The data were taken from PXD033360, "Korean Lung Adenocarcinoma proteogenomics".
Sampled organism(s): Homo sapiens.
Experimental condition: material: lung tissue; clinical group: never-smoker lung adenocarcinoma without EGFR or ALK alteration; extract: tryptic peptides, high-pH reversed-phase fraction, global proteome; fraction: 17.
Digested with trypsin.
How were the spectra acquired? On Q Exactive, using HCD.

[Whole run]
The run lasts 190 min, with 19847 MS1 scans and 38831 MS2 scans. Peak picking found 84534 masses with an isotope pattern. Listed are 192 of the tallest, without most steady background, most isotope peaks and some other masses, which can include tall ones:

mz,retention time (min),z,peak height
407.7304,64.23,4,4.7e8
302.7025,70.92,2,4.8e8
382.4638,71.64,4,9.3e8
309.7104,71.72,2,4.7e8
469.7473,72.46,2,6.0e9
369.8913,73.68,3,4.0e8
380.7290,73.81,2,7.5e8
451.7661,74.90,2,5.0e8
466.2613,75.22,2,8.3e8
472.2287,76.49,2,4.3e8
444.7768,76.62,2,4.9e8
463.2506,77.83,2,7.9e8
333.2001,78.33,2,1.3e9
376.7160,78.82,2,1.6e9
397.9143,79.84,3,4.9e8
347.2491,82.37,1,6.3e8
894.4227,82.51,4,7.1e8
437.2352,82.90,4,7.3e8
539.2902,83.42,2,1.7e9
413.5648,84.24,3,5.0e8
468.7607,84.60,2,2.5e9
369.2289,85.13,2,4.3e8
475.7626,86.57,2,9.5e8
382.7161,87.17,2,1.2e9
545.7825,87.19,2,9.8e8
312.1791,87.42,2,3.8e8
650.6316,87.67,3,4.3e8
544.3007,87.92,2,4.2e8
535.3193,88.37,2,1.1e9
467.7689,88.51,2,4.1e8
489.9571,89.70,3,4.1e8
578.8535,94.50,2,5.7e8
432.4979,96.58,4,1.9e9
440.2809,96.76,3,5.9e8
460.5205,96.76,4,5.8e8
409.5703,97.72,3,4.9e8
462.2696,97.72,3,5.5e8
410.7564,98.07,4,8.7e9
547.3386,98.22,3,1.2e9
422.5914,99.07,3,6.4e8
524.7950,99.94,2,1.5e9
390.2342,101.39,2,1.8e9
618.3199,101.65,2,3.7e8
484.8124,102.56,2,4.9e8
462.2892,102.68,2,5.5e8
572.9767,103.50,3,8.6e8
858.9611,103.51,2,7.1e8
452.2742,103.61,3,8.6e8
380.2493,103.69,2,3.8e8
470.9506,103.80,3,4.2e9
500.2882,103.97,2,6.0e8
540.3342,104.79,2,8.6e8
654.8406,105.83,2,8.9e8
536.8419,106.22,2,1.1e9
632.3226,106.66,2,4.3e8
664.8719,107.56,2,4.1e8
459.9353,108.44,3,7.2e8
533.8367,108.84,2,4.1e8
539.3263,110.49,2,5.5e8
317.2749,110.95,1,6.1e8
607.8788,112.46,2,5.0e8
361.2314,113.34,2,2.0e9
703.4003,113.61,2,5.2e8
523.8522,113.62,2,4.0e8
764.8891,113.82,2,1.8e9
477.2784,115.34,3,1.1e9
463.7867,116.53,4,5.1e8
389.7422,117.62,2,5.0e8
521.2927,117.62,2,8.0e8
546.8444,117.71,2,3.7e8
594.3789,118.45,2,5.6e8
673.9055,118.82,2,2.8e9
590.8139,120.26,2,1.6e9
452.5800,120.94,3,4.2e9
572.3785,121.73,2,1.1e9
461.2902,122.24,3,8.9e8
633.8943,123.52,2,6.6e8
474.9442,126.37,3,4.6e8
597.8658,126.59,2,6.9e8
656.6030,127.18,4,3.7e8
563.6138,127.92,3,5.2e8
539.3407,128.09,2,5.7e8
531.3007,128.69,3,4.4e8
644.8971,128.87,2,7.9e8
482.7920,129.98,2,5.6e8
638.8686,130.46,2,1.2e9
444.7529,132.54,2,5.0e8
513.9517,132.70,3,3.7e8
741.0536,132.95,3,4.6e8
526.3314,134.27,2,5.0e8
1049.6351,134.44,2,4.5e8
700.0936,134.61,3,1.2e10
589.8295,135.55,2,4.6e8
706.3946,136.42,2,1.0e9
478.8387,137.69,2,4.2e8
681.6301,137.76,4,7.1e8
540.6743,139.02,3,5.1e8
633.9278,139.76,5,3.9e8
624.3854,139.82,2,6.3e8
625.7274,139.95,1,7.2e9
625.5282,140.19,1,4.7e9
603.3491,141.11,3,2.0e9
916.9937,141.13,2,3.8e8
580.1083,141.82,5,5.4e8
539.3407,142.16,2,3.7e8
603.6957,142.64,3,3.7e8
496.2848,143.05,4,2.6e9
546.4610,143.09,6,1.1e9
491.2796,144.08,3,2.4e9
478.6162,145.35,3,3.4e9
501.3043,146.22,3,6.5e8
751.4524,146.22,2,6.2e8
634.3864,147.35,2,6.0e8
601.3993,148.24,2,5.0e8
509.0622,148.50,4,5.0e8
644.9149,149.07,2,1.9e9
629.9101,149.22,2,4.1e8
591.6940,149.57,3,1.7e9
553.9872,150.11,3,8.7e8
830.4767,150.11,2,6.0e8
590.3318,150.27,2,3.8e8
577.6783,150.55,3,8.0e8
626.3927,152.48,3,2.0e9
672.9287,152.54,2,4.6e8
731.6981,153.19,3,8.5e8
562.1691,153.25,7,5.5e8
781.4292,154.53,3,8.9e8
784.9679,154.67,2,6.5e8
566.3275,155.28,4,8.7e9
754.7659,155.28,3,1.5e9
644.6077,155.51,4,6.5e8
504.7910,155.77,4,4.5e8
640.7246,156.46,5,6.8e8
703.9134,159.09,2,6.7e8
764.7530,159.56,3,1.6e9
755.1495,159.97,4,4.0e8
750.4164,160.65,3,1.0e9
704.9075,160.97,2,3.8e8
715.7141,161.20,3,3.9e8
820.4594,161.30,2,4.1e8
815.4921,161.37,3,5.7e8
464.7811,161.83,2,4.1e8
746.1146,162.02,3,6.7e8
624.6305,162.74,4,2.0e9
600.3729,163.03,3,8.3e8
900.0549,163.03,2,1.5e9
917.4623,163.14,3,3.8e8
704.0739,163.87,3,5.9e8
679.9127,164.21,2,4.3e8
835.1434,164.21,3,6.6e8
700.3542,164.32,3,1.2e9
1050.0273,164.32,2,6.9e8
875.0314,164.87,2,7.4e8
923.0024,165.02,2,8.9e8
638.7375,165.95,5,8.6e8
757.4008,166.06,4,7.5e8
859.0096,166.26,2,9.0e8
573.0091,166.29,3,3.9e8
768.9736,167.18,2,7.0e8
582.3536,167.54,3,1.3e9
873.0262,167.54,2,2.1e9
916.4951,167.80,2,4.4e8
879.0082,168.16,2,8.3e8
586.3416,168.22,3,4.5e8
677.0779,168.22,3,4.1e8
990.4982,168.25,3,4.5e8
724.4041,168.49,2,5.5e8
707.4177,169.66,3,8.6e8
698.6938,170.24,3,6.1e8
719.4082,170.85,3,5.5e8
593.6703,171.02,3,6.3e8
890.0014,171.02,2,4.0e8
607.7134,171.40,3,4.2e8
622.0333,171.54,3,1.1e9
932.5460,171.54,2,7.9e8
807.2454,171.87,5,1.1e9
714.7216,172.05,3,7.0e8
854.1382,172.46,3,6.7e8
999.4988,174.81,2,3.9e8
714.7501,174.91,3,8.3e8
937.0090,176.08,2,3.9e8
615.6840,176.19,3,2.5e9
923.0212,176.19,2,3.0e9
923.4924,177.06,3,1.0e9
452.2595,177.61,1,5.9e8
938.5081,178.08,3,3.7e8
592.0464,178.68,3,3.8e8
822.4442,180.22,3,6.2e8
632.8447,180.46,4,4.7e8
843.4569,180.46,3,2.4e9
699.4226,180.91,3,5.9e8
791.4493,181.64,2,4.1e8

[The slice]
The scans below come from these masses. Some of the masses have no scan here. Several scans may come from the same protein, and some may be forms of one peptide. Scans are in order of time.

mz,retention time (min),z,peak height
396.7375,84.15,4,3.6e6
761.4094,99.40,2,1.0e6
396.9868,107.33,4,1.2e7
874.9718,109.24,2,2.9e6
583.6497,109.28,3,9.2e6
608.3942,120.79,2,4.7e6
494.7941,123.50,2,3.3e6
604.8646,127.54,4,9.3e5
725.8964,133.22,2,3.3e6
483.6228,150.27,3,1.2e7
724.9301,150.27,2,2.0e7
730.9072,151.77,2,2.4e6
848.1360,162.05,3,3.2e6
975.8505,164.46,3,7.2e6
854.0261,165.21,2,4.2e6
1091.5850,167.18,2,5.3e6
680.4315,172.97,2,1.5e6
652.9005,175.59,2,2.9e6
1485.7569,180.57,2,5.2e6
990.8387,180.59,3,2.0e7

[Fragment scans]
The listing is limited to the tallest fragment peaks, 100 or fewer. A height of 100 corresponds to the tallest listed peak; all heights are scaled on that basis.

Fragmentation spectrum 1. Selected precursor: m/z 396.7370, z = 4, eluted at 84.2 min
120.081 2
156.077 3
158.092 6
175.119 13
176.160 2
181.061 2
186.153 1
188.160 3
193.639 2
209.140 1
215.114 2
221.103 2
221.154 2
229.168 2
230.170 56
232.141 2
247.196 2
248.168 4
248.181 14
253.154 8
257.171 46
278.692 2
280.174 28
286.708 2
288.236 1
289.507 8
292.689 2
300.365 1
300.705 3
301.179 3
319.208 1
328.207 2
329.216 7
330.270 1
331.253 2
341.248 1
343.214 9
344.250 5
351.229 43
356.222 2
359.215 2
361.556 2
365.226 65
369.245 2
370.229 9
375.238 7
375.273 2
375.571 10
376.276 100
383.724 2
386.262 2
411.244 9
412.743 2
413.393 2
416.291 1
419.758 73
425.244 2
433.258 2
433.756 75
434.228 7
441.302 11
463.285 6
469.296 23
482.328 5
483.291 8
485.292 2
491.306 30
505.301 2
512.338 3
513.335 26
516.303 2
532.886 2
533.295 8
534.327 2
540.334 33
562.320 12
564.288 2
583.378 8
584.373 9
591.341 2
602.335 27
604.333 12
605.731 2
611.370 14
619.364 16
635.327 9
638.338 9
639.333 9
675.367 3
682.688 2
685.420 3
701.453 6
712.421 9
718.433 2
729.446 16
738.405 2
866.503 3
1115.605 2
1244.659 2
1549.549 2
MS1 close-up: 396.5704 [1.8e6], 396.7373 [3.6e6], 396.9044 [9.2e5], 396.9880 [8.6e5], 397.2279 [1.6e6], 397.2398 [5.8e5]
Putative peptide: (tmt)-RLTEHVQDK(tmt)
Confidence: confident
Protein: Glycerol-3-phosphate acyltransferase 4 (GPAT4, Q86UL3)
Marked peaks: 376.276 -> y1 | 491.306 -> y2 | 619.364 -> y3 | 718.433 -> y4 | 193.639 -> b1^2 | 300.705 -> b3^2 | 729.446 -> b4 | 365.226 -> b4^2 | 866.503 -> b5 | 433.756 -> b5^2 | 289.507 -> b5^3 | 483.291 -> b6^2 | 602.335 -> y3-NH3 | 301.179 -> y3-H2O^2 | 482.328 -> b2-NH3 | 583.378 -> b3-NH3 | 712.421 -> b4-NH3 | 356.222 -> b4-H2O^2 | 425.244 -> b5-NH3^2 | 701.453 -> a4 | 230.170 -> tag ion
Probable co-eluting peptide: (tmt)-M(ox)GVAAHK(tmt)/3 at m/z 396.57, with 434.228 -> b2 | 513.335 -> y2 | 533.295 -> b3 | 584.373 -> y3 | 604.333 -> b4 | 675.367 -> b5

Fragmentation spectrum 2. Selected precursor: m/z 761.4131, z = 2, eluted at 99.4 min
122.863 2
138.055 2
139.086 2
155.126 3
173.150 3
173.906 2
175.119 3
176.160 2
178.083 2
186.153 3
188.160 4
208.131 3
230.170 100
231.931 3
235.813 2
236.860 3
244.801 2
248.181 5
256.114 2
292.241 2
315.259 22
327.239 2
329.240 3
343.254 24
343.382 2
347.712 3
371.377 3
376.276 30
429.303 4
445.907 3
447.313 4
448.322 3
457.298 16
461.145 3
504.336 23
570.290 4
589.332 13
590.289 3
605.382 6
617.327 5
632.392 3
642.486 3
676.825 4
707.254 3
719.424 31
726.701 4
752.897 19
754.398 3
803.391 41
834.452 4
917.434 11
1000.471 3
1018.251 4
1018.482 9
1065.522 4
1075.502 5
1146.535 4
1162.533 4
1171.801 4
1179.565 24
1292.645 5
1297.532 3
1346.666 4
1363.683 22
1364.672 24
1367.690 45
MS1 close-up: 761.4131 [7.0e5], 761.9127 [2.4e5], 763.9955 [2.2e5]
Putative peptide: (tmt)-INC(cam)ADNTGAK(tmt)
Confidence: probable
Protein: Large ribosomal subunit protein uL14 (RPL23, P62829)
Marked peaks: 376.276 -> y1 | 447.313 -> y2 | 504.336 -> y3 | 605.382 -> y4 | 719.424 -> y5 | 834.452 -> y6 | 1065.522 -> y8 | 1179.565 -> y9 | 590.289 -> y9^2 | 343.254 -> b1 | 457.298 -> b2 | 617.327 -> b3 | 803.391 -> b5 | 917.434 -> b6 | 1018.482 -> b7 | 1075.502 -> b8 | 1146.535 -> b9 | 1162.533 -> y9-NH3 | 1000.471 -> b7-H2O | 315.259 -> a1 | 429.303 -> a2 | 589.332 -> a3 | 752.897 -> precursor-NH3^2 | 461.145 -> internal NC(cam)AD | 230.170 -> tag ion

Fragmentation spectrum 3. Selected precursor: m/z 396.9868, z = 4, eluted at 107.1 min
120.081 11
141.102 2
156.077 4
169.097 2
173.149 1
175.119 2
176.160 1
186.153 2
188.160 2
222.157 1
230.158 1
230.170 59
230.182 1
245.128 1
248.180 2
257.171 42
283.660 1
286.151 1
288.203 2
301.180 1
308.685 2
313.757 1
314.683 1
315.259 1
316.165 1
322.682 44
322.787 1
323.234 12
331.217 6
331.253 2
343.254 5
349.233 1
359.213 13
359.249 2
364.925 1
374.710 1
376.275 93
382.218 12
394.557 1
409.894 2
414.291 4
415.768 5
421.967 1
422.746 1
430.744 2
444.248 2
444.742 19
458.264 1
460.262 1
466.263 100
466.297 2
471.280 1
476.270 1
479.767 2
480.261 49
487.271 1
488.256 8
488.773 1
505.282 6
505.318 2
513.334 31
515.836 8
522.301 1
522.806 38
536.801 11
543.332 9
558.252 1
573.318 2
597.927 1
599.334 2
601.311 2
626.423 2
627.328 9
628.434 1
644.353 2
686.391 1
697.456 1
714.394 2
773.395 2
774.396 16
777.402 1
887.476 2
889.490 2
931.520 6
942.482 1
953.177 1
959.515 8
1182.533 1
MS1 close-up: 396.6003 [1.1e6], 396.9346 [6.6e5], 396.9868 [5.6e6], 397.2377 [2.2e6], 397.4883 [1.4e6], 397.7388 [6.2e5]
Putative peptide: (tmt)-EERFPAIHK(tmt)
Confidence: confident
Protein: Endoplasmic reticulum lectin 1 (ERLEC1, Q96DZ1)
Marked peaks: 376.275 -> y1 | 513.334 -> y2 | 257.171 -> y2^2 | 626.423 -> y3 | 697.456 -> y4 | 349.233 -> y4^2 | 359.213 -> b1 | 488.256 -> b2 | 644.353 -> b3 | 322.682 -> b3^2 | 444.742 -> b5^2 | 959.515 -> b6 | 480.261 -> b6^2 | 536.801 -> b7^2 | 359.249 -> y1-NH3 | 627.328 -> b3-NH3 | 774.396 -> b4-NH3 | 942.482 -> b6-NH3 | 331.217 -> a1 | 460.262 -> a2 | 931.520 -> a6 | 141.102 -> internal PA-CO | 169.097 -> internal PA | 245.128 -> internal FP | 286.151 -> internal ER | 316.165 -> internal FPA | 120.081 -> F immonium | 230.170 -> tag ion

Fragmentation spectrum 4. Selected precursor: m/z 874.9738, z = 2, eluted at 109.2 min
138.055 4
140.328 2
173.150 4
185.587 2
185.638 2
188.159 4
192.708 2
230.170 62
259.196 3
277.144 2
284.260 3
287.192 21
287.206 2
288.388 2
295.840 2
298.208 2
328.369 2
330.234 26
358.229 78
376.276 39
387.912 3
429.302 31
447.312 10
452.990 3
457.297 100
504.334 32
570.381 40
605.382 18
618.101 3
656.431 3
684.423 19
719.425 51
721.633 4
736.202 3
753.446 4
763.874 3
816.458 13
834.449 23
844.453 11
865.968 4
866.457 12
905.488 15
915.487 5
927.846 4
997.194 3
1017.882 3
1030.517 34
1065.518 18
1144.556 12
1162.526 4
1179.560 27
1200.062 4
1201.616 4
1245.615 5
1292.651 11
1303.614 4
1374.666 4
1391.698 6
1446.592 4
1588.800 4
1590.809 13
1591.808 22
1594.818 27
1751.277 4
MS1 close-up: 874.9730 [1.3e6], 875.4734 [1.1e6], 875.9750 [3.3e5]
Relative to scan 2, the neutral mass is about 227.12 Da heavier. Recurring here: that scan's y1, y2, y3, y4, y5, y6, y8 and y9. Moved by the same mass: that scan's b1 to 570.381 (b4 here), b2 to 684.423 (b5 here), b3 to 844.453 (b6 here), b5 to 1030.517 (b8 here), b6 to 1144.556 (b9 here).
Putative peptide: (tmt)-GAVINC(cam)ADNTGAK(tmt)
Confidence: confident
Protein: Large ribosomal subunit protein uL14 (RPL23, P62829)
Marked peaks: 376.276 -> y1 | 447.312 -> y2 | 504.334 -> y3 | 605.382 -> y4 | 719.425 -> y5 | 834.449 -> y6 | 905.488 -> y7 | 1065.518 -> y8 | 1179.560 -> y9 | 1292.651 -> y10 | 287.192 -> b1 | 358.229 -> b2 | 457.297 -> b3 | 570.381 -> b4 | 684.423 -> b5 | 844.453 -> b6 | 915.487 -> b7 | 1030.517 -> b8 | 1144.556 -> b9 | 1245.615 -> b10 | 1162.526 -> y9-NH3 | 259.196 -> a1 | 330.234 -> a2 | 429.302 -> a3 | 656.431 -> a5 | 816.458 -> a6 | 865.968 -> precursor-H2O^2 | 866.457 -> precursor-NH3^2 | 230.170 -> tag ion

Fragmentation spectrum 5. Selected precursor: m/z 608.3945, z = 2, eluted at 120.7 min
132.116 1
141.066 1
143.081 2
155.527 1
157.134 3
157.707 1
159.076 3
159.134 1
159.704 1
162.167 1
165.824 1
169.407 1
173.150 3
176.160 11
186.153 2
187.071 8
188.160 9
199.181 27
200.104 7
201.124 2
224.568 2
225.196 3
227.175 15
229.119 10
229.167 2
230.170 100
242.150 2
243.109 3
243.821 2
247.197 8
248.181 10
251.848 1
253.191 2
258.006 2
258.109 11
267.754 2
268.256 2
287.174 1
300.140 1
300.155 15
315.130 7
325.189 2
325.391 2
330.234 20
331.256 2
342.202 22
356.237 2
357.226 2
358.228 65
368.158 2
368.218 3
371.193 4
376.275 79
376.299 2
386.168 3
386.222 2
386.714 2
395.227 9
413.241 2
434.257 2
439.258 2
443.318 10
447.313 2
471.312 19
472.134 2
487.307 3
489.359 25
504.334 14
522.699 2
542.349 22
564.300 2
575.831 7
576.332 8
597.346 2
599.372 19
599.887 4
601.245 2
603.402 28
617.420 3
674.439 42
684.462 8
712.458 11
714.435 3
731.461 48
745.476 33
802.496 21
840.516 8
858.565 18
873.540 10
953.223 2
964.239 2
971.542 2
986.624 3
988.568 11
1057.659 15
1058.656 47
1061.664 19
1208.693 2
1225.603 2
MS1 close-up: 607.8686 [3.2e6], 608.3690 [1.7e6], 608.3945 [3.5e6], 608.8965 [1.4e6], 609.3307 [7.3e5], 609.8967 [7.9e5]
Putative peptide: (tmt)-QIAGLQK(tmt)
Confidence: confident
Protein: PTB domain-containing engulfment adapter protein 1 (GULP1, Q9UBP9)
Marked peaks: 376.275 -> y1 | 504.334 -> y2 | 617.420 -> y3 | 674.439 -> y4 | 745.476 -> y5 | 858.565 -> y6 | 358.228 -> b1 | 471.312 -> b2 | 542.349 -> b3 | 599.372 -> b4 | 712.458 -> b5 | 840.516 -> b6 | 487.307 -> y2-NH3 | 330.234 -> a1 | 443.318 -> a2 | 684.462 -> a5 | 599.887 -> precursor-NH3^2 | 242.150 -> internal IAG | 230.170 -> tag ion

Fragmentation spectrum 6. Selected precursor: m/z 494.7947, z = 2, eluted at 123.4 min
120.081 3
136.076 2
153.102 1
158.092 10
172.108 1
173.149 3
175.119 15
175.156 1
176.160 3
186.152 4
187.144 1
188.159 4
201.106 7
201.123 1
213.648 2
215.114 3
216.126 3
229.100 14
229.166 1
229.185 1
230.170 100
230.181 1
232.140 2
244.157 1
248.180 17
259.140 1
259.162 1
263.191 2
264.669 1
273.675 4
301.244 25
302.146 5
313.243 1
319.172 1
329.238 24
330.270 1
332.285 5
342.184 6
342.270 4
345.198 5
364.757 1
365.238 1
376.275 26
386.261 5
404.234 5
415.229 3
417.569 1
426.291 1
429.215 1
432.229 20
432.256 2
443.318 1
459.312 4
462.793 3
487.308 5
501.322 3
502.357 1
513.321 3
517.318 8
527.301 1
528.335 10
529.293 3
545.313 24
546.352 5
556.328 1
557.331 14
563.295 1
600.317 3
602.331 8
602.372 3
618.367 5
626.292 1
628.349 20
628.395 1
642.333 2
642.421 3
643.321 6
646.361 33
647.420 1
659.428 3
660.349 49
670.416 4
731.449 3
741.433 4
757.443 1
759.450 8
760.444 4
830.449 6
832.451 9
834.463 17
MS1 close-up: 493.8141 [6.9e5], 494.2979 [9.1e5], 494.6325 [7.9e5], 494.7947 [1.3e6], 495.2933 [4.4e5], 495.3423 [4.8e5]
Putative peptide: (tmt)-VPMISGR
Confidence: confident
Protein: Thymidine phosphorylase (TYMP, P19971)
Marked peaks: 175.119 -> y1 | 232.140 -> y2 | 319.172 -> y3 | 432.256 -> y4 | 563.295 -> y5 | 660.349 -> y6 | 329.238 -> b1 | 426.291 -> b2 | 557.331 -> b3 | 670.416 -> b4 | 757.443 -> b5 | 158.092 -> y1-NH3 | 215.114 -> y2-NH3 | 302.146 -> y3-NH3 | 415.229 -> y4-NH3 | 642.333 -> y6-H2O | 643.321 -> y6-NH3 | 301.244 -> a1 | 642.421 -> a4 | 342.184 -> internal PMI | 429.215 -> internal PMIS | 230.170 -> tag ion

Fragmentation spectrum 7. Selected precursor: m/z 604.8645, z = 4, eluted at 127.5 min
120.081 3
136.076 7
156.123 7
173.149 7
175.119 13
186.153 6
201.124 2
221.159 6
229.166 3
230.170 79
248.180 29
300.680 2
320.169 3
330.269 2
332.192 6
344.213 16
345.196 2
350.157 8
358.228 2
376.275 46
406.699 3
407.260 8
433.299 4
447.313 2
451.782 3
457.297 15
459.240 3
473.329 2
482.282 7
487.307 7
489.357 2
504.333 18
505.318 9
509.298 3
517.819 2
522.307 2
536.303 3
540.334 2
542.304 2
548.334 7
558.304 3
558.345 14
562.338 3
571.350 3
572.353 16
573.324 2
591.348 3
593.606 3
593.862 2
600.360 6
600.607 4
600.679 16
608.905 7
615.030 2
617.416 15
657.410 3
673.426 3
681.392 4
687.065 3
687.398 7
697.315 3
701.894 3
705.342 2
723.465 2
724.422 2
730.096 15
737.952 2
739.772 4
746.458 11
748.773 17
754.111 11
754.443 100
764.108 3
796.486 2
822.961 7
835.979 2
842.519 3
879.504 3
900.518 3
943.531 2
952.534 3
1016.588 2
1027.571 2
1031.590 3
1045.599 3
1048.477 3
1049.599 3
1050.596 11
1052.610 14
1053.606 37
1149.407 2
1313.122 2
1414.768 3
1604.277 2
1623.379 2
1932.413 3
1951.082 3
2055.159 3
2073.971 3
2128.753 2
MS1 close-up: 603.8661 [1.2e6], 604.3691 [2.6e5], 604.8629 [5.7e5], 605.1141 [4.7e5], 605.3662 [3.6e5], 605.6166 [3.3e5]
Putative peptide: (tmt)-NITVREEEK(tmt)LELQK(tmt)
Confidence: confident
Protein: U5 small nuclear ribonucleoprotein 200 kDa helicase (SNRNP200, O75643)
Marked peaks: 376.275 -> y1 | 504.333 -> y2 | 617.416 -> y3 | 746.458 -> y4 | 608.905 -> y6^2 | 673.426 -> y7^2 | 737.952 -> y8^2 | 344.213 -> b1 | 457.297 -> b2 | 558.345 -> b3 | 657.410 -> b4 | 407.260 -> b5^2 | 536.303 -> b7^2 | 900.518 -> b11^2 | 600.679 -> b11^3 | 487.307 -> y2-NH3 | 842.519 -> y5-NH3 | 540.334 -> b3-H2O | 796.486 -> b5-NH3 | 600.360 -> precursor-H2O^4 | 600.607 -> precursor-NH3^4 | 230.170 -> tag ion

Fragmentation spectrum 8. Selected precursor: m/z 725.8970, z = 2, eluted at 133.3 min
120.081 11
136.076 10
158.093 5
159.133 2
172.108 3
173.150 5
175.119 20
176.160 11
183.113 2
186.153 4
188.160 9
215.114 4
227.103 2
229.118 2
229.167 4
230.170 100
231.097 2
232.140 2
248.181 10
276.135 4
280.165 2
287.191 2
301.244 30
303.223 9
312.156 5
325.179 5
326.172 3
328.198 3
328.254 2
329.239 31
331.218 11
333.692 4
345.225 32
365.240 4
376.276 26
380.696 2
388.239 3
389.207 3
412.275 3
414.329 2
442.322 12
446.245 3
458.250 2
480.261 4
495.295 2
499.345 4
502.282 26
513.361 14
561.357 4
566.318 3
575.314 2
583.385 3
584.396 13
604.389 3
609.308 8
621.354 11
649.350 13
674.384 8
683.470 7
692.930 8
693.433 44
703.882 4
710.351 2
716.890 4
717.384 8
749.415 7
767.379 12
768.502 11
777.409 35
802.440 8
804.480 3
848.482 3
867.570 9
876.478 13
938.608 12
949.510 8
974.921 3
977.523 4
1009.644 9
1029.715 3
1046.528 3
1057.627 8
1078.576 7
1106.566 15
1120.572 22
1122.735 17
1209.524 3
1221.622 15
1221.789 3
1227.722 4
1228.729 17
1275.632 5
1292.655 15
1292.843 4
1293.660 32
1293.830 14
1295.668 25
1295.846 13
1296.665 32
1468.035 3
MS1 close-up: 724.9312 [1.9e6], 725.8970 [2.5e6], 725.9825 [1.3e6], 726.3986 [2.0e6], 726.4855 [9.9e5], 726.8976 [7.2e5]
Putative peptide: (tmt)-TGNFQVTELGR
Confidence: confident
Protein: U5 small nuclear ribonucleoprotein 200 kDa helicase (SNRNP200, O75643)
Marked peaks: 175.119 -> y1 | 232.140 -> y2 | 345.225 -> y3 | 575.314 -> y5 | 674.384 -> y6 | 802.440 -> y7 | 949.510 -> y8 | 1120.572 -> y10 | 331.218 -> b1 | 388.239 -> b2 | 502.282 -> b3 | 649.350 -> b4 | 777.409 -> b5 | 876.478 -> b6 | 977.523 -> b7 | 1106.566 -> b8 | 158.093 -> y1-NH3 | 215.114 -> y2-NH3 | 328.198 -> y3-NH3 | 1046.528 -> y9-NH3 | 303.223 -> a1 | 621.354 -> a4 | 749.415 -> a5 | 848.482 -> a6 | 1078.576 -> a8 | 716.890 -> precursor-H2O^2 | 717.384 -> precursor-NH3^2 | 120.081 -> F immonium | 230.170 -> tag ion

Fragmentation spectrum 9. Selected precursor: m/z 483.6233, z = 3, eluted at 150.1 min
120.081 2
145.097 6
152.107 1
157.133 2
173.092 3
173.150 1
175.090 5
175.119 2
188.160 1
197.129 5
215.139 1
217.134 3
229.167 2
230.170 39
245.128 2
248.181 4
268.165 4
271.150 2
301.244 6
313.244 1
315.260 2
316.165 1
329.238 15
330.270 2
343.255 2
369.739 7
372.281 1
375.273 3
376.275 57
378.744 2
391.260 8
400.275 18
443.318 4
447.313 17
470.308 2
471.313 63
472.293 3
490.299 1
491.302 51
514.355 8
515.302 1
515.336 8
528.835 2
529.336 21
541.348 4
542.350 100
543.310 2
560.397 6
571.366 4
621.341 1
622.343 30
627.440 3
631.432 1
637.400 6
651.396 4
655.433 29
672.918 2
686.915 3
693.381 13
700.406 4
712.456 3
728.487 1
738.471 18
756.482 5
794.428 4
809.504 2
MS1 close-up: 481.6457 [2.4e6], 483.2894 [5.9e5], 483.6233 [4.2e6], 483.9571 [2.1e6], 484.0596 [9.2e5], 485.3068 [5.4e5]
Putative peptide: (tmt)-VAAALTAMDK(tmt)
Confidence: confident
Protein: Thymidine phosphorylase (TYMP, P19971)
Marked peaks: 376.275 -> y1 | 491.302 -> y2 | 622.343 -> y3 | 693.381 -> y4 | 794.428 -> y5 | 329.238 -> b1 | 400.275 -> b2 | 471.313 -> b3 | 542.350 -> b4 | 655.433 -> b5 | 756.482 -> b6 | 738.471 -> b6-H2O | 809.504 -> b7-H2O | 301.244 -> a1 | 372.281 -> a2 | 443.318 -> a3 | 514.355 -> a4 | 627.440 -> a5 | 728.487 -> a6 | 145.097 -> internal TA-CO | 173.092 -> internal TA | 197.129 -> internal LT-H2O | 215.139 -> internal LT | 230.170 -> tag ion

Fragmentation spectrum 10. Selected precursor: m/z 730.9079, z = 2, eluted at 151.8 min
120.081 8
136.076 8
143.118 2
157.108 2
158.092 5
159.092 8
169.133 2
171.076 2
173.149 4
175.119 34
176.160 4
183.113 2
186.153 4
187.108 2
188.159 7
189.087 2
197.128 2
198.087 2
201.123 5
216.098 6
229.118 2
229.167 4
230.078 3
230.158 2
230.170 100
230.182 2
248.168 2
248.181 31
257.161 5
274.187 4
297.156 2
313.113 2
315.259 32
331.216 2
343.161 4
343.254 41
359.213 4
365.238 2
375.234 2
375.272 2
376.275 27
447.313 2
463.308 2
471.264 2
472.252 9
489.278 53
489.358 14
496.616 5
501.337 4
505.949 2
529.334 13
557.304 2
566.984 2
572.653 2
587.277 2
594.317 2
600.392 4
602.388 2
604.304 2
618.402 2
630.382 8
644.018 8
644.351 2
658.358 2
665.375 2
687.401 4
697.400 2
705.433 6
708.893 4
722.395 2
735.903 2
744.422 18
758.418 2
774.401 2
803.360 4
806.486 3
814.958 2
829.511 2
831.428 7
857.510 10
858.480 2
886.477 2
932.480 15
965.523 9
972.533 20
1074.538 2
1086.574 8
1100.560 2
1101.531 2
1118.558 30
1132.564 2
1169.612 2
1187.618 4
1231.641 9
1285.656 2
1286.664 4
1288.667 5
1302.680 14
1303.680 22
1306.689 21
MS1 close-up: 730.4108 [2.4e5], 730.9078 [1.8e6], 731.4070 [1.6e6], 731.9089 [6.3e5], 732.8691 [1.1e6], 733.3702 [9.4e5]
Putative peptide: (tmt)-LWTGGLDNTVR
Confidence: confident
Protein: Transducin-like enhancer protein 3 (TLE3, Q04726) (or a close relative)
Marked peaks: 175.119 -> y1 | 274.187 -> y2 | 375.234 -> y3 | 489.278 -> y4 | 604.304 -> y5 | 831.428 -> y8 | 932.480 -> y9 | 1118.558 -> y10 | 343.254 -> b1 | 529.334 -> b2 | 630.382 -> b3 | 687.401 -> b4 | 744.422 -> b5 | 857.510 -> b6 | 972.533 -> b7 | 1086.574 -> b8 | 1187.618 -> b9 | 157.108 -> y1-H2O | 158.092 -> y1-NH3 | 257.161 -> y2-NH3 | 471.264 -> y4-H2O | 472.252 -> y4-NH3 | 587.277 -> y5-NH3 | 1101.531 -> y10-NH3 | 1169.612 -> b9-H2O | 315.259 -> a1 | 501.337 -> a2 | 602.388 -> a3 | 829.511 -> a6 | 722.395 -> precursor-NH3^2 | 183.113 -> internal TV-H2O | 198.087 -> internal NT-H2O | 201.123 -> internal TV | 216.098 -> internal NT | 229.118 -> internal LD | 230.078 -> internal DN | 343.161 -> internal LDN | 159.092 -> W immonium | 230.170 -> tag ion

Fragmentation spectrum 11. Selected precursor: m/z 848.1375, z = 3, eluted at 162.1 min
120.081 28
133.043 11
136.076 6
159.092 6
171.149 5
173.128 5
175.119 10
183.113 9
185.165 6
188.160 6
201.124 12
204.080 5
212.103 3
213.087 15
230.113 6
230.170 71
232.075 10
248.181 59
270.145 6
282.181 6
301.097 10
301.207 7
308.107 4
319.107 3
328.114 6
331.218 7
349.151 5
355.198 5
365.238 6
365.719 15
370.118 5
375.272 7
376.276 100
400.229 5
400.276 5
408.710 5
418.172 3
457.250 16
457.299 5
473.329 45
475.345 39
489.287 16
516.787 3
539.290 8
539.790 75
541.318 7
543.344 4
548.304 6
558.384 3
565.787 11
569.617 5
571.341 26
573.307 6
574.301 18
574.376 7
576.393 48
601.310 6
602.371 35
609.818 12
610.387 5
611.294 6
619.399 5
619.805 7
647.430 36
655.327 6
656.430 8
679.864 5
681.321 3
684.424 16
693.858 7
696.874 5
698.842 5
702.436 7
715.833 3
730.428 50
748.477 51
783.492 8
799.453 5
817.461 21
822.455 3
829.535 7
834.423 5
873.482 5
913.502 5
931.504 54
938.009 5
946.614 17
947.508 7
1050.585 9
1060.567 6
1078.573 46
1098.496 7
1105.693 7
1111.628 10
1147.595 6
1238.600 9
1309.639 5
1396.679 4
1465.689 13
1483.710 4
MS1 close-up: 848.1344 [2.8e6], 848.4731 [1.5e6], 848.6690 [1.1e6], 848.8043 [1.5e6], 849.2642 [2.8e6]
Putative peptide: (tmt)-TGTLQSNFC(cam)ASSLVVTATVK(tmt)
Confidence: confident
Protein: Procollagen C-endopeptidase enhancer 1 (PCOLCE, Q15113)
Marked peaks: 376.276 -> y1 | 475.345 -> y2 | 576.393 -> y3 | 647.430 -> y4 | 748.477 -> y5 | 946.614 -> y7 | 331.218 -> b1 | 489.287 -> b3 | 602.371 -> b4 | 730.428 -> b5 | 817.461 -> b6 | 931.504 -> b7 | 1078.573 -> b8 | 1238.600 -> b9 | 1309.639 -> b10 | 1396.679 -> b11 | 1483.710 -> b12 | 558.384 -> y3-H2O | 829.535 -> y6-H2O | 799.453 -> b6-H2O | 913.502 -> b7-H2O | 1060.567 -> b8-H2O | 1465.689 -> b12-H2O | 574.376 -> a4 | 702.436 -> a5 | 1050.585 -> a8 | 173.128 -> internal SL-CO | 183.113 -> internal SL-H2O | 201.124 -> internal SL | 204.080 -> internal C(cam)A-CO | 232.075 -> internal C(cam)A | 301.097 -> internal C(cam)AS-H2O | 308.107 -> internal FC(cam) | 319.107 -> internal C(cam)AS | 349.151 -> internal SNF | 120.081 -> F immonium | 133.043 -> C(cam) immonium | 230.170 -> tag ion

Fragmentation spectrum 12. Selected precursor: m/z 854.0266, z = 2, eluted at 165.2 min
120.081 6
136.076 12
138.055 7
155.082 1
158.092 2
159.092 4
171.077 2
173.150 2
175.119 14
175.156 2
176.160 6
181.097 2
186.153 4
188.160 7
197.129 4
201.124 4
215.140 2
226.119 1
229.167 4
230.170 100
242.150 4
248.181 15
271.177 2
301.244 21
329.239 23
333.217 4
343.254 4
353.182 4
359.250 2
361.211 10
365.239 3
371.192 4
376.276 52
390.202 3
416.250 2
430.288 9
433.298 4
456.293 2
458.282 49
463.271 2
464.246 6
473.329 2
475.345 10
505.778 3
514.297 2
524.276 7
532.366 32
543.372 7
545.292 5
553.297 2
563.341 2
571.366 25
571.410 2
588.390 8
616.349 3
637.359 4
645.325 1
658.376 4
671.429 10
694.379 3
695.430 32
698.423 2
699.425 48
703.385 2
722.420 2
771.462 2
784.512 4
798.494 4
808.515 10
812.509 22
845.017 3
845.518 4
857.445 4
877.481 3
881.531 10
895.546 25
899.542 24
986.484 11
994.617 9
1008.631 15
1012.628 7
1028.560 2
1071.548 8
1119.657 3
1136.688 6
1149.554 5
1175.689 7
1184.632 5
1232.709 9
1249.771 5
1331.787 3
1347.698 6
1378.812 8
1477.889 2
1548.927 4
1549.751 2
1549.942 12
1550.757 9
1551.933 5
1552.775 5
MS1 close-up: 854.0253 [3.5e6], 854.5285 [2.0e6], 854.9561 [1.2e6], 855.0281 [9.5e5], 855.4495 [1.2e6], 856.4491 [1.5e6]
Putative peptide: (tmt)-VELQISIYGVK(tmt)
Confidence: confident
Protein: PTB domain-containing engulfment adapter protein 1 (GULP1, Q9UBP9)
Marked peaks: 376.276 -> y1 | 475.345 -> y2 | 532.366 -> y3 | 695.430 -> y4 | 808.515 -> y5 | 895.546 -> y6 | 1008.631 -> y7 | 1136.688 -> y8 | 1249.771 -> y9 | 1378.812 -> y10 | 329.239 -> b1 | 458.282 -> b2 | 571.366 -> b3 | 699.425 -> b4 | 812.509 -> b5 | 899.542 -> b6 | 1012.628 -> b7 | 1175.689 -> b8 | 1232.709 -> b9 | 1331.787 -> b10 | 359.250 -> y1-NH3 | 1119.657 -> y8-NH3 | 881.531 -> b6-H2O | 994.617 -> b7-H2O | 301.244 -> a1 | 430.288 -> a2 | 543.372 -> a3 | 671.429 -> a4 | 784.512 -> a5 | 845.017 -> precursor-H2O^2 | 845.518 -> precursor-NH3^2 | 201.124 -> internal IS | 242.150 -> internal LQ | 353.182 -> internal ELQ-H2O | 371.192 -> internal ELQ | 136.076 -> Y immonium | 230.170 -> tag ion
Probable co-eluting peptide: (tmt)-MYLGYEYVTAIR/2 at m/z 854.45, with 175.119 -> y1 | 524.276 -> b2 | 637.359 -> b3 | 694.379 -> b4 | 722.420 -> y6 | 857.445 -> b5 | 986.484 -> b6 | 1071.548 -> y9 | 1149.554 -> b7 | 1184.632 -> y10 | 1347.698 -> y11

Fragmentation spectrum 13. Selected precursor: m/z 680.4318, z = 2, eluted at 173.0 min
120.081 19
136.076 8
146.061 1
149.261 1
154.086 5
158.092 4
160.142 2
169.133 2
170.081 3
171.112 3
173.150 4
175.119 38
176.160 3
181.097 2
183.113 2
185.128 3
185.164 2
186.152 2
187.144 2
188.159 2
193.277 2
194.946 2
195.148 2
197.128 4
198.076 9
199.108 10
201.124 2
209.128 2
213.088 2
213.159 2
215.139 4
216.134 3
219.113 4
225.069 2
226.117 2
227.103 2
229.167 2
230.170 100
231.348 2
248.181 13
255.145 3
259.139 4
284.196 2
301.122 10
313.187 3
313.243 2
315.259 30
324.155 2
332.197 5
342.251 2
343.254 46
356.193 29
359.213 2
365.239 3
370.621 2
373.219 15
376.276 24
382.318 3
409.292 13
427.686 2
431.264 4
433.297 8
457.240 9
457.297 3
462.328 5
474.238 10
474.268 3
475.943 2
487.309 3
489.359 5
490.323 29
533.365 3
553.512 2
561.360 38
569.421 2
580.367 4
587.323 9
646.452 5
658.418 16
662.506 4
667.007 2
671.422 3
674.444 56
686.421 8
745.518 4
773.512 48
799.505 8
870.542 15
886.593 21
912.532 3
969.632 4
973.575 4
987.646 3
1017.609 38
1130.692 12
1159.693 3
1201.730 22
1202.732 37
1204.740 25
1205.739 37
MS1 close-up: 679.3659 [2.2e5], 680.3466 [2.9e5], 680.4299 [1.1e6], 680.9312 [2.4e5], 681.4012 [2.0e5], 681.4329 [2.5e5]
Putative peptide: (tmt)-LFALVLTPTR
Confidence: confident
Protein: Probable ATP-dependent RNA helicase DDX47 (DDX47, Q9H0S4)
Marked peaks: 175.119 -> y1 | 373.219 -> y3 | 474.268 -> y4 | 686.421 -> y6 | 799.505 -> y7 | 870.542 -> y8 | 1017.609 -> y9 | 343.254 -> b1 | 490.323 -> b2 | 561.360 -> b3 | 674.444 -> b4 | 773.512 -> b5 | 886.593 -> b6 | 987.646 -> b7 | 158.092 -> y1-NH3 | 259.139 -> y2-NH3 | 356.193 -> y3-NH3 | 457.240 -> y4-NH3 | 969.632 -> b7-H2O | 315.259 -> a1 | 462.328 -> a2 | 533.365 -> a3 | 646.452 -> a4 | 745.518 -> a5 | 671.422 -> precursor-H2O^2 | 171.112 -> internal TP-CO | 181.097 -> internal TP-H2O | 185.128 -> internal AL | 185.164 -> internal LV-CO | 187.144 -> internal LT-CO | 197.128 -> internal LT-H2O | 199.108 -> internal TP | 213.159 -> internal LV | 215.139 -> internal LT | 219.113 -> internal FA | 284.196 -> internal ALV | 332.197 -> internal FAL | 431.264 -> internal FALV | 120.081 -> F immonium | 230.170 -> tag ion

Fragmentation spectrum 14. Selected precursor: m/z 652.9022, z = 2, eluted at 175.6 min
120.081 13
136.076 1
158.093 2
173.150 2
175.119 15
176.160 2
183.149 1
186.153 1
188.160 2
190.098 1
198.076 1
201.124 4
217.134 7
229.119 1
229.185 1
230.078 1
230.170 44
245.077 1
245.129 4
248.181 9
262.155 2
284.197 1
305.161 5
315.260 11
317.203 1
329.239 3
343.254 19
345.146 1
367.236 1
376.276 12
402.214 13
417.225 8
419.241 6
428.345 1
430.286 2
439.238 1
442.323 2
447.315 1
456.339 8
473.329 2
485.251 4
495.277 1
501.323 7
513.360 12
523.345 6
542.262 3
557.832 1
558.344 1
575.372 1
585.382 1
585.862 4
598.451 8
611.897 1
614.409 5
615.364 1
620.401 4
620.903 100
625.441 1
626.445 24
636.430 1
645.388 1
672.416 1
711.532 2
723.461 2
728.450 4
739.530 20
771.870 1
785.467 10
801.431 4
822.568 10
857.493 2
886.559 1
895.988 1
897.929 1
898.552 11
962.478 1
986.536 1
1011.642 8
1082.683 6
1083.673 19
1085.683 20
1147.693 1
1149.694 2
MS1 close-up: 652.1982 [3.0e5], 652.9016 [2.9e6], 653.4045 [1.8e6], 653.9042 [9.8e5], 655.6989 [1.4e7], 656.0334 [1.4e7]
Putative peptide: (tmt)-LLGLLM(ox)PFR
Confidence: confident
Protein: [Pyruvate dehydrogenase [acetyl-transferring]]-phosphatase 1, mitochondrial (PDP1, Q9P0J1)
Marked peaks: 175.119 -> y1 | 419.241 -> y3 | 343.254 -> b1 | 456.339 -> b2 | 513.360 -> b3 | 626.445 -> b4 | 739.530 -> b5 | 886.559 -> b6 | 158.093 -> y1-NH3 | 305.161 -> y2-NH3 | 402.214 -> y3-NH3 | 615.364 -> y5-CH4SO | 728.450 -> y6-CH4SO | 785.467 -> y7-CH4SO | 898.552 -> y8-CH4SO | 822.568 -> b6-CH4SO | 315.260 -> a1 | 428.345 -> a2 | 598.451 -> a4 | 711.532 -> a5 | 620.903 -> precursor-CH4SO^2 | 284.197 -> internal LGL | 120.081 -> F immonium | 230.170 -> tag ion

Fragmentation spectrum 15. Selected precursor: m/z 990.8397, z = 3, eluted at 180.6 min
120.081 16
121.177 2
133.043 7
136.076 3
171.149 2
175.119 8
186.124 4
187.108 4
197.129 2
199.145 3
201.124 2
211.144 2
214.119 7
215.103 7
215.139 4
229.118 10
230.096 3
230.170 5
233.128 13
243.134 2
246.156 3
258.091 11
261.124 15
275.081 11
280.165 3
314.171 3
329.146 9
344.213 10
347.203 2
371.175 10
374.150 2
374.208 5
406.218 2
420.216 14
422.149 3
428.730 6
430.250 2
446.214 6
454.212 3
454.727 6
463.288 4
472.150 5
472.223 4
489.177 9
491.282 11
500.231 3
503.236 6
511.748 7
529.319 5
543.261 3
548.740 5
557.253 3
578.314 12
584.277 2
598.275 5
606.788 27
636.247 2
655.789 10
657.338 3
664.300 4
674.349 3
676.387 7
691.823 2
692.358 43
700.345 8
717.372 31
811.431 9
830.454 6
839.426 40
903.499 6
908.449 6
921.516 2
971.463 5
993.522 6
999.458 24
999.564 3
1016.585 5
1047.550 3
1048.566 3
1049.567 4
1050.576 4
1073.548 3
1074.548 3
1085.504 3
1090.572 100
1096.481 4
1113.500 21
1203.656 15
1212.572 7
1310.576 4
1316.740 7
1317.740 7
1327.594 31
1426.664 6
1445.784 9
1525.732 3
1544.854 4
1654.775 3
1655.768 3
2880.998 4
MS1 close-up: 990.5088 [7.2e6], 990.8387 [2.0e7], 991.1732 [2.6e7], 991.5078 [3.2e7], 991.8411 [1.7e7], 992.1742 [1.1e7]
Putative peptide: (tmt)-NFSNFC(cam)NVDVVEILPYLPC(cam)LTAR
Confidence: confident
Protein: Mitochondrial antiviral-signaling protein (MAVS, Q7Z434)
Marked peaks: 175.119 -> y1 | 246.156 -> y2 | 347.203 -> y3 | 717.372 -> y6 | 830.454 -> y7 | 993.522 -> y8 | 1090.572 -> y9 | 1203.656 -> y10 | 1316.740 -> y11 | 1445.784 -> y12 | 1544.854 -> y13 | 344.213 -> b1 | 491.282 -> b2 | 578.314 -> b3 | 692.358 -> b4 | 839.426 -> b5 | 999.458 -> b6 | 1113.500 -> b7 | 1212.572 -> b8 | 1327.594 -> b9 | 1426.664 -> b10 | 1525.732 -> b11 | 1654.775 -> b12 | 700.345 -> y6-NH3 | 1073.548 -> y9-NH3 | 674.349 -> b4-H2O | 1096.481 -> b7-NH3 | 1310.576 -> b9-NH3 | 463.288 -> a2 | 811.431 -> a5 | 971.463 -> a6 | 1085.504 -> a7 | 171.149 -> internal VV-CO | 186.124 -> internal NV-CO | 187.108 -> internal VD-CO | 197.129 -> internal LT-H2O | 199.145 -> internal VV | 201.124 -> internal VE-CO | 211.144 -> internal LP | 214.119 -> internal NV | 215.103 -> internal VD | 215.139 -> internal LT | 229.118 -> internal VE | 230.096 -> internal PC(cam)-CO | 233.128 -> internal PY-CO | 243.134 -> internal EI | 258.091 -> internal PC(cam) | 261.124 -> internal PY | 275.081 -> internal C(cam)N | 314.171 -> internal VDV | 329.146 -> internal NVD | 371.175 -> internal LPC(cam) | 374.150 -> internal C(cam)NV | 374.208 -> internal LPY | 422.149 -> internal NFC(cam) | 472.223 -> internal PC(cam)LT | 489.177 -> internal C(cam)NVD | 543.261 -> internal PC(cam)LTA | 120.081 -> F immonium | 133.043 -> C(cam) immonium | 136.076 -> Y immonium | 230.170 -> tag ion | 1074.548 -> y9-NH3 M+1 | 1317.740 -> y11 M+1 | 1655.768 -> b12 M+1

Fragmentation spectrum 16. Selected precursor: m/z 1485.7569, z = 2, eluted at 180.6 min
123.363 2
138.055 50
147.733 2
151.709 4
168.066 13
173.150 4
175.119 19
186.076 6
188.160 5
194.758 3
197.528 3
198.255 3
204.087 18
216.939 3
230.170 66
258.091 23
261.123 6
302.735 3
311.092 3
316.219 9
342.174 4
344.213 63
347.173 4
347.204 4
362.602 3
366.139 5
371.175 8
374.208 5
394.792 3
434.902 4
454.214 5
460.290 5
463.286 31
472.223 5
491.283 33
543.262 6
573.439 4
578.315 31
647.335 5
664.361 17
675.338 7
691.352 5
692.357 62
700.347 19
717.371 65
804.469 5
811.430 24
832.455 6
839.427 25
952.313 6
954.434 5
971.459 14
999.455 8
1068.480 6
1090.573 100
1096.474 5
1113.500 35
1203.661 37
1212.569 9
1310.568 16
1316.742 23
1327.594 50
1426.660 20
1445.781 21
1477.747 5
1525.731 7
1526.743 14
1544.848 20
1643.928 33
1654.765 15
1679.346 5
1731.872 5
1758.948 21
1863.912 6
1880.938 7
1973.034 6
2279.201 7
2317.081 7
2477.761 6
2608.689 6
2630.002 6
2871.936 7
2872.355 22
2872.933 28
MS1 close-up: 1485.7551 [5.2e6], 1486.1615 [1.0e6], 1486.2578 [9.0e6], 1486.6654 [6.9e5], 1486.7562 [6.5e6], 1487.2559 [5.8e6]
Same neutral mass as scan 15, at another charge and at about the same time. The peaks in common include that scan's y1, y3, y6, y9, y10, y11, y12 and y13.
Putative peptide: (tmt)-NFSNFC(cam)NVDVVEILPYLPC(cam)LTAR
Confidence: confident
Protein: Mitochondrial antiviral-signaling protein (MAVS, Q7Z434)
Marked peaks: 175.119 -> y1 | 347.204 -> y3 | 460.290 -> y4 | 717.371 -> y6 | 1090.573 -> y9 | 1203.661 -> y10 | 1316.742 -> y11 | 1445.781 -> y12 | 1544.848 -> y13 | 1643.928 -> y14 | 1758.948 -> y15 | 344.213 -> b1 | 491.283 -> b2 | 578.315 -> b3 | 692.357 -> b4 | 839.427 -> b5 | 999.455 -> b6 | 1113.500 -> b7 | 1212.569 -> b8 | 1327.594 -> b9 | 1426.660 -> b10 | 1525.731 -> b11 | 1654.765 -> b12 | 1880.938 -> b14 | 700.347 -> y6-NH3 | 1096.474 -> b7-NH3 | 1310.568 -> b9-NH3 | 1863.912 -> b14-NH3 | 316.219 -> a1 | 463.286 -> a2 | 664.361 -> a4 | 811.430 -> a5 | 971.459 -> a6 | 258.091 -> internal PC(cam) | 261.123 -> internal PY | 371.175 -> internal LPC(cam) | 374.208 -> internal LPY | 472.223 -> internal PC(cam)LT | 543.262 -> internal PC(cam)LTA | 230.170 -> tag ion

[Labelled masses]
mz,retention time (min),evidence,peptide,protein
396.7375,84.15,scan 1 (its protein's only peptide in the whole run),(tmt)-RLTEHVQDK(tmt),GPAT4 (rests on one peptide)
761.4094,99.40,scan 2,(tmt)-INC(cam)ADNTGAK(tmt),RPL23
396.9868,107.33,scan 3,(tmt)-EERFPAIHK(tmt),ERLEC1
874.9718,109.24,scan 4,(tmt)-GAVINC(cam)ADNTGAK(tmt),RPL23
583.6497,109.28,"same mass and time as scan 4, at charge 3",(tmt)-GAVINC(cam)ADNTGAK(tmt),RPL23
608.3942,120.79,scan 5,(tmt)-QIAGLQK(tmt),GULP1
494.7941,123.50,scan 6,(tmt)-VPMISGR,TYMP
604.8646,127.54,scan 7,(tmt)-NITVREEEK(tmt)LELQK(tmt),SNRNP200
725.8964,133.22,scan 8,(tmt)-TGNFQVTELGR,SNRNP200
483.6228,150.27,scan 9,(tmt)-VAAALTAMDK(tmt),TYMP
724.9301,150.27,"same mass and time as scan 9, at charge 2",(tmt)-VAAALTAMDK(tmt),TYMP
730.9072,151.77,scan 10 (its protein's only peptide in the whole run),(tmt)-LWTGGLDNTVR,TLE3 (or a close relative) (rests on one peptide)
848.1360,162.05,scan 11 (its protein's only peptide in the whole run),(tmt)-TGTLQSNFC(cam)ASSLVVTATVK(tmt),PCOLCE (rests on one peptide)
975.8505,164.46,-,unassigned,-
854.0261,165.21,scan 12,(tmt)-VELQISIYGVK(tmt),GULP1
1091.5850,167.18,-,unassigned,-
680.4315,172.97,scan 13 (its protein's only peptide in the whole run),(tmt)-LFALVLTPTR,DDX47 (rests on one peptide)
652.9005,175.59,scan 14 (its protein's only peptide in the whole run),(tmt)-LLGLLM(ox)PFR,PDP1 (rests on one peptide)
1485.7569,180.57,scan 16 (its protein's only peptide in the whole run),(tmt)-NFSNFC(cam)NVDVVEILPYLPC(cam)LTAR,MAVS (rests on one peptide)
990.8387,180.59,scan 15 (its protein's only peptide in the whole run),(tmt)-NFSNFC(cam)NVDVVEILPYLPC(cam)LTAR,MAVS (rests on one peptide)

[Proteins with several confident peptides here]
- Scans 2 and 4: 2 peptides of Large ribosomal subunit protein uL14 (RPL23, P62829). These scans cover residues 23-35 of its 140 residues.
- Scans 5 and 12: 2 peptides of PTB domain-containing engulfment adapter protein 1 (GULP1, Q9UBP9). These scans cover residues 70-80 and 165-171 of its 304 residues.
- Scans 6 and 9: 2 peptides of Thymidine phosphorylase (TYMP, P19971). These scans cover residues 140-146 and 266-275 of its 482 residues.
- Scans 7 and 8: 2 peptides of U5 small nuclear ribonucleoprotein 200 kDa helicase (SNRNP200, O75643). These scans cover residues 976-986 and 1026-1039 of its 2136 residues.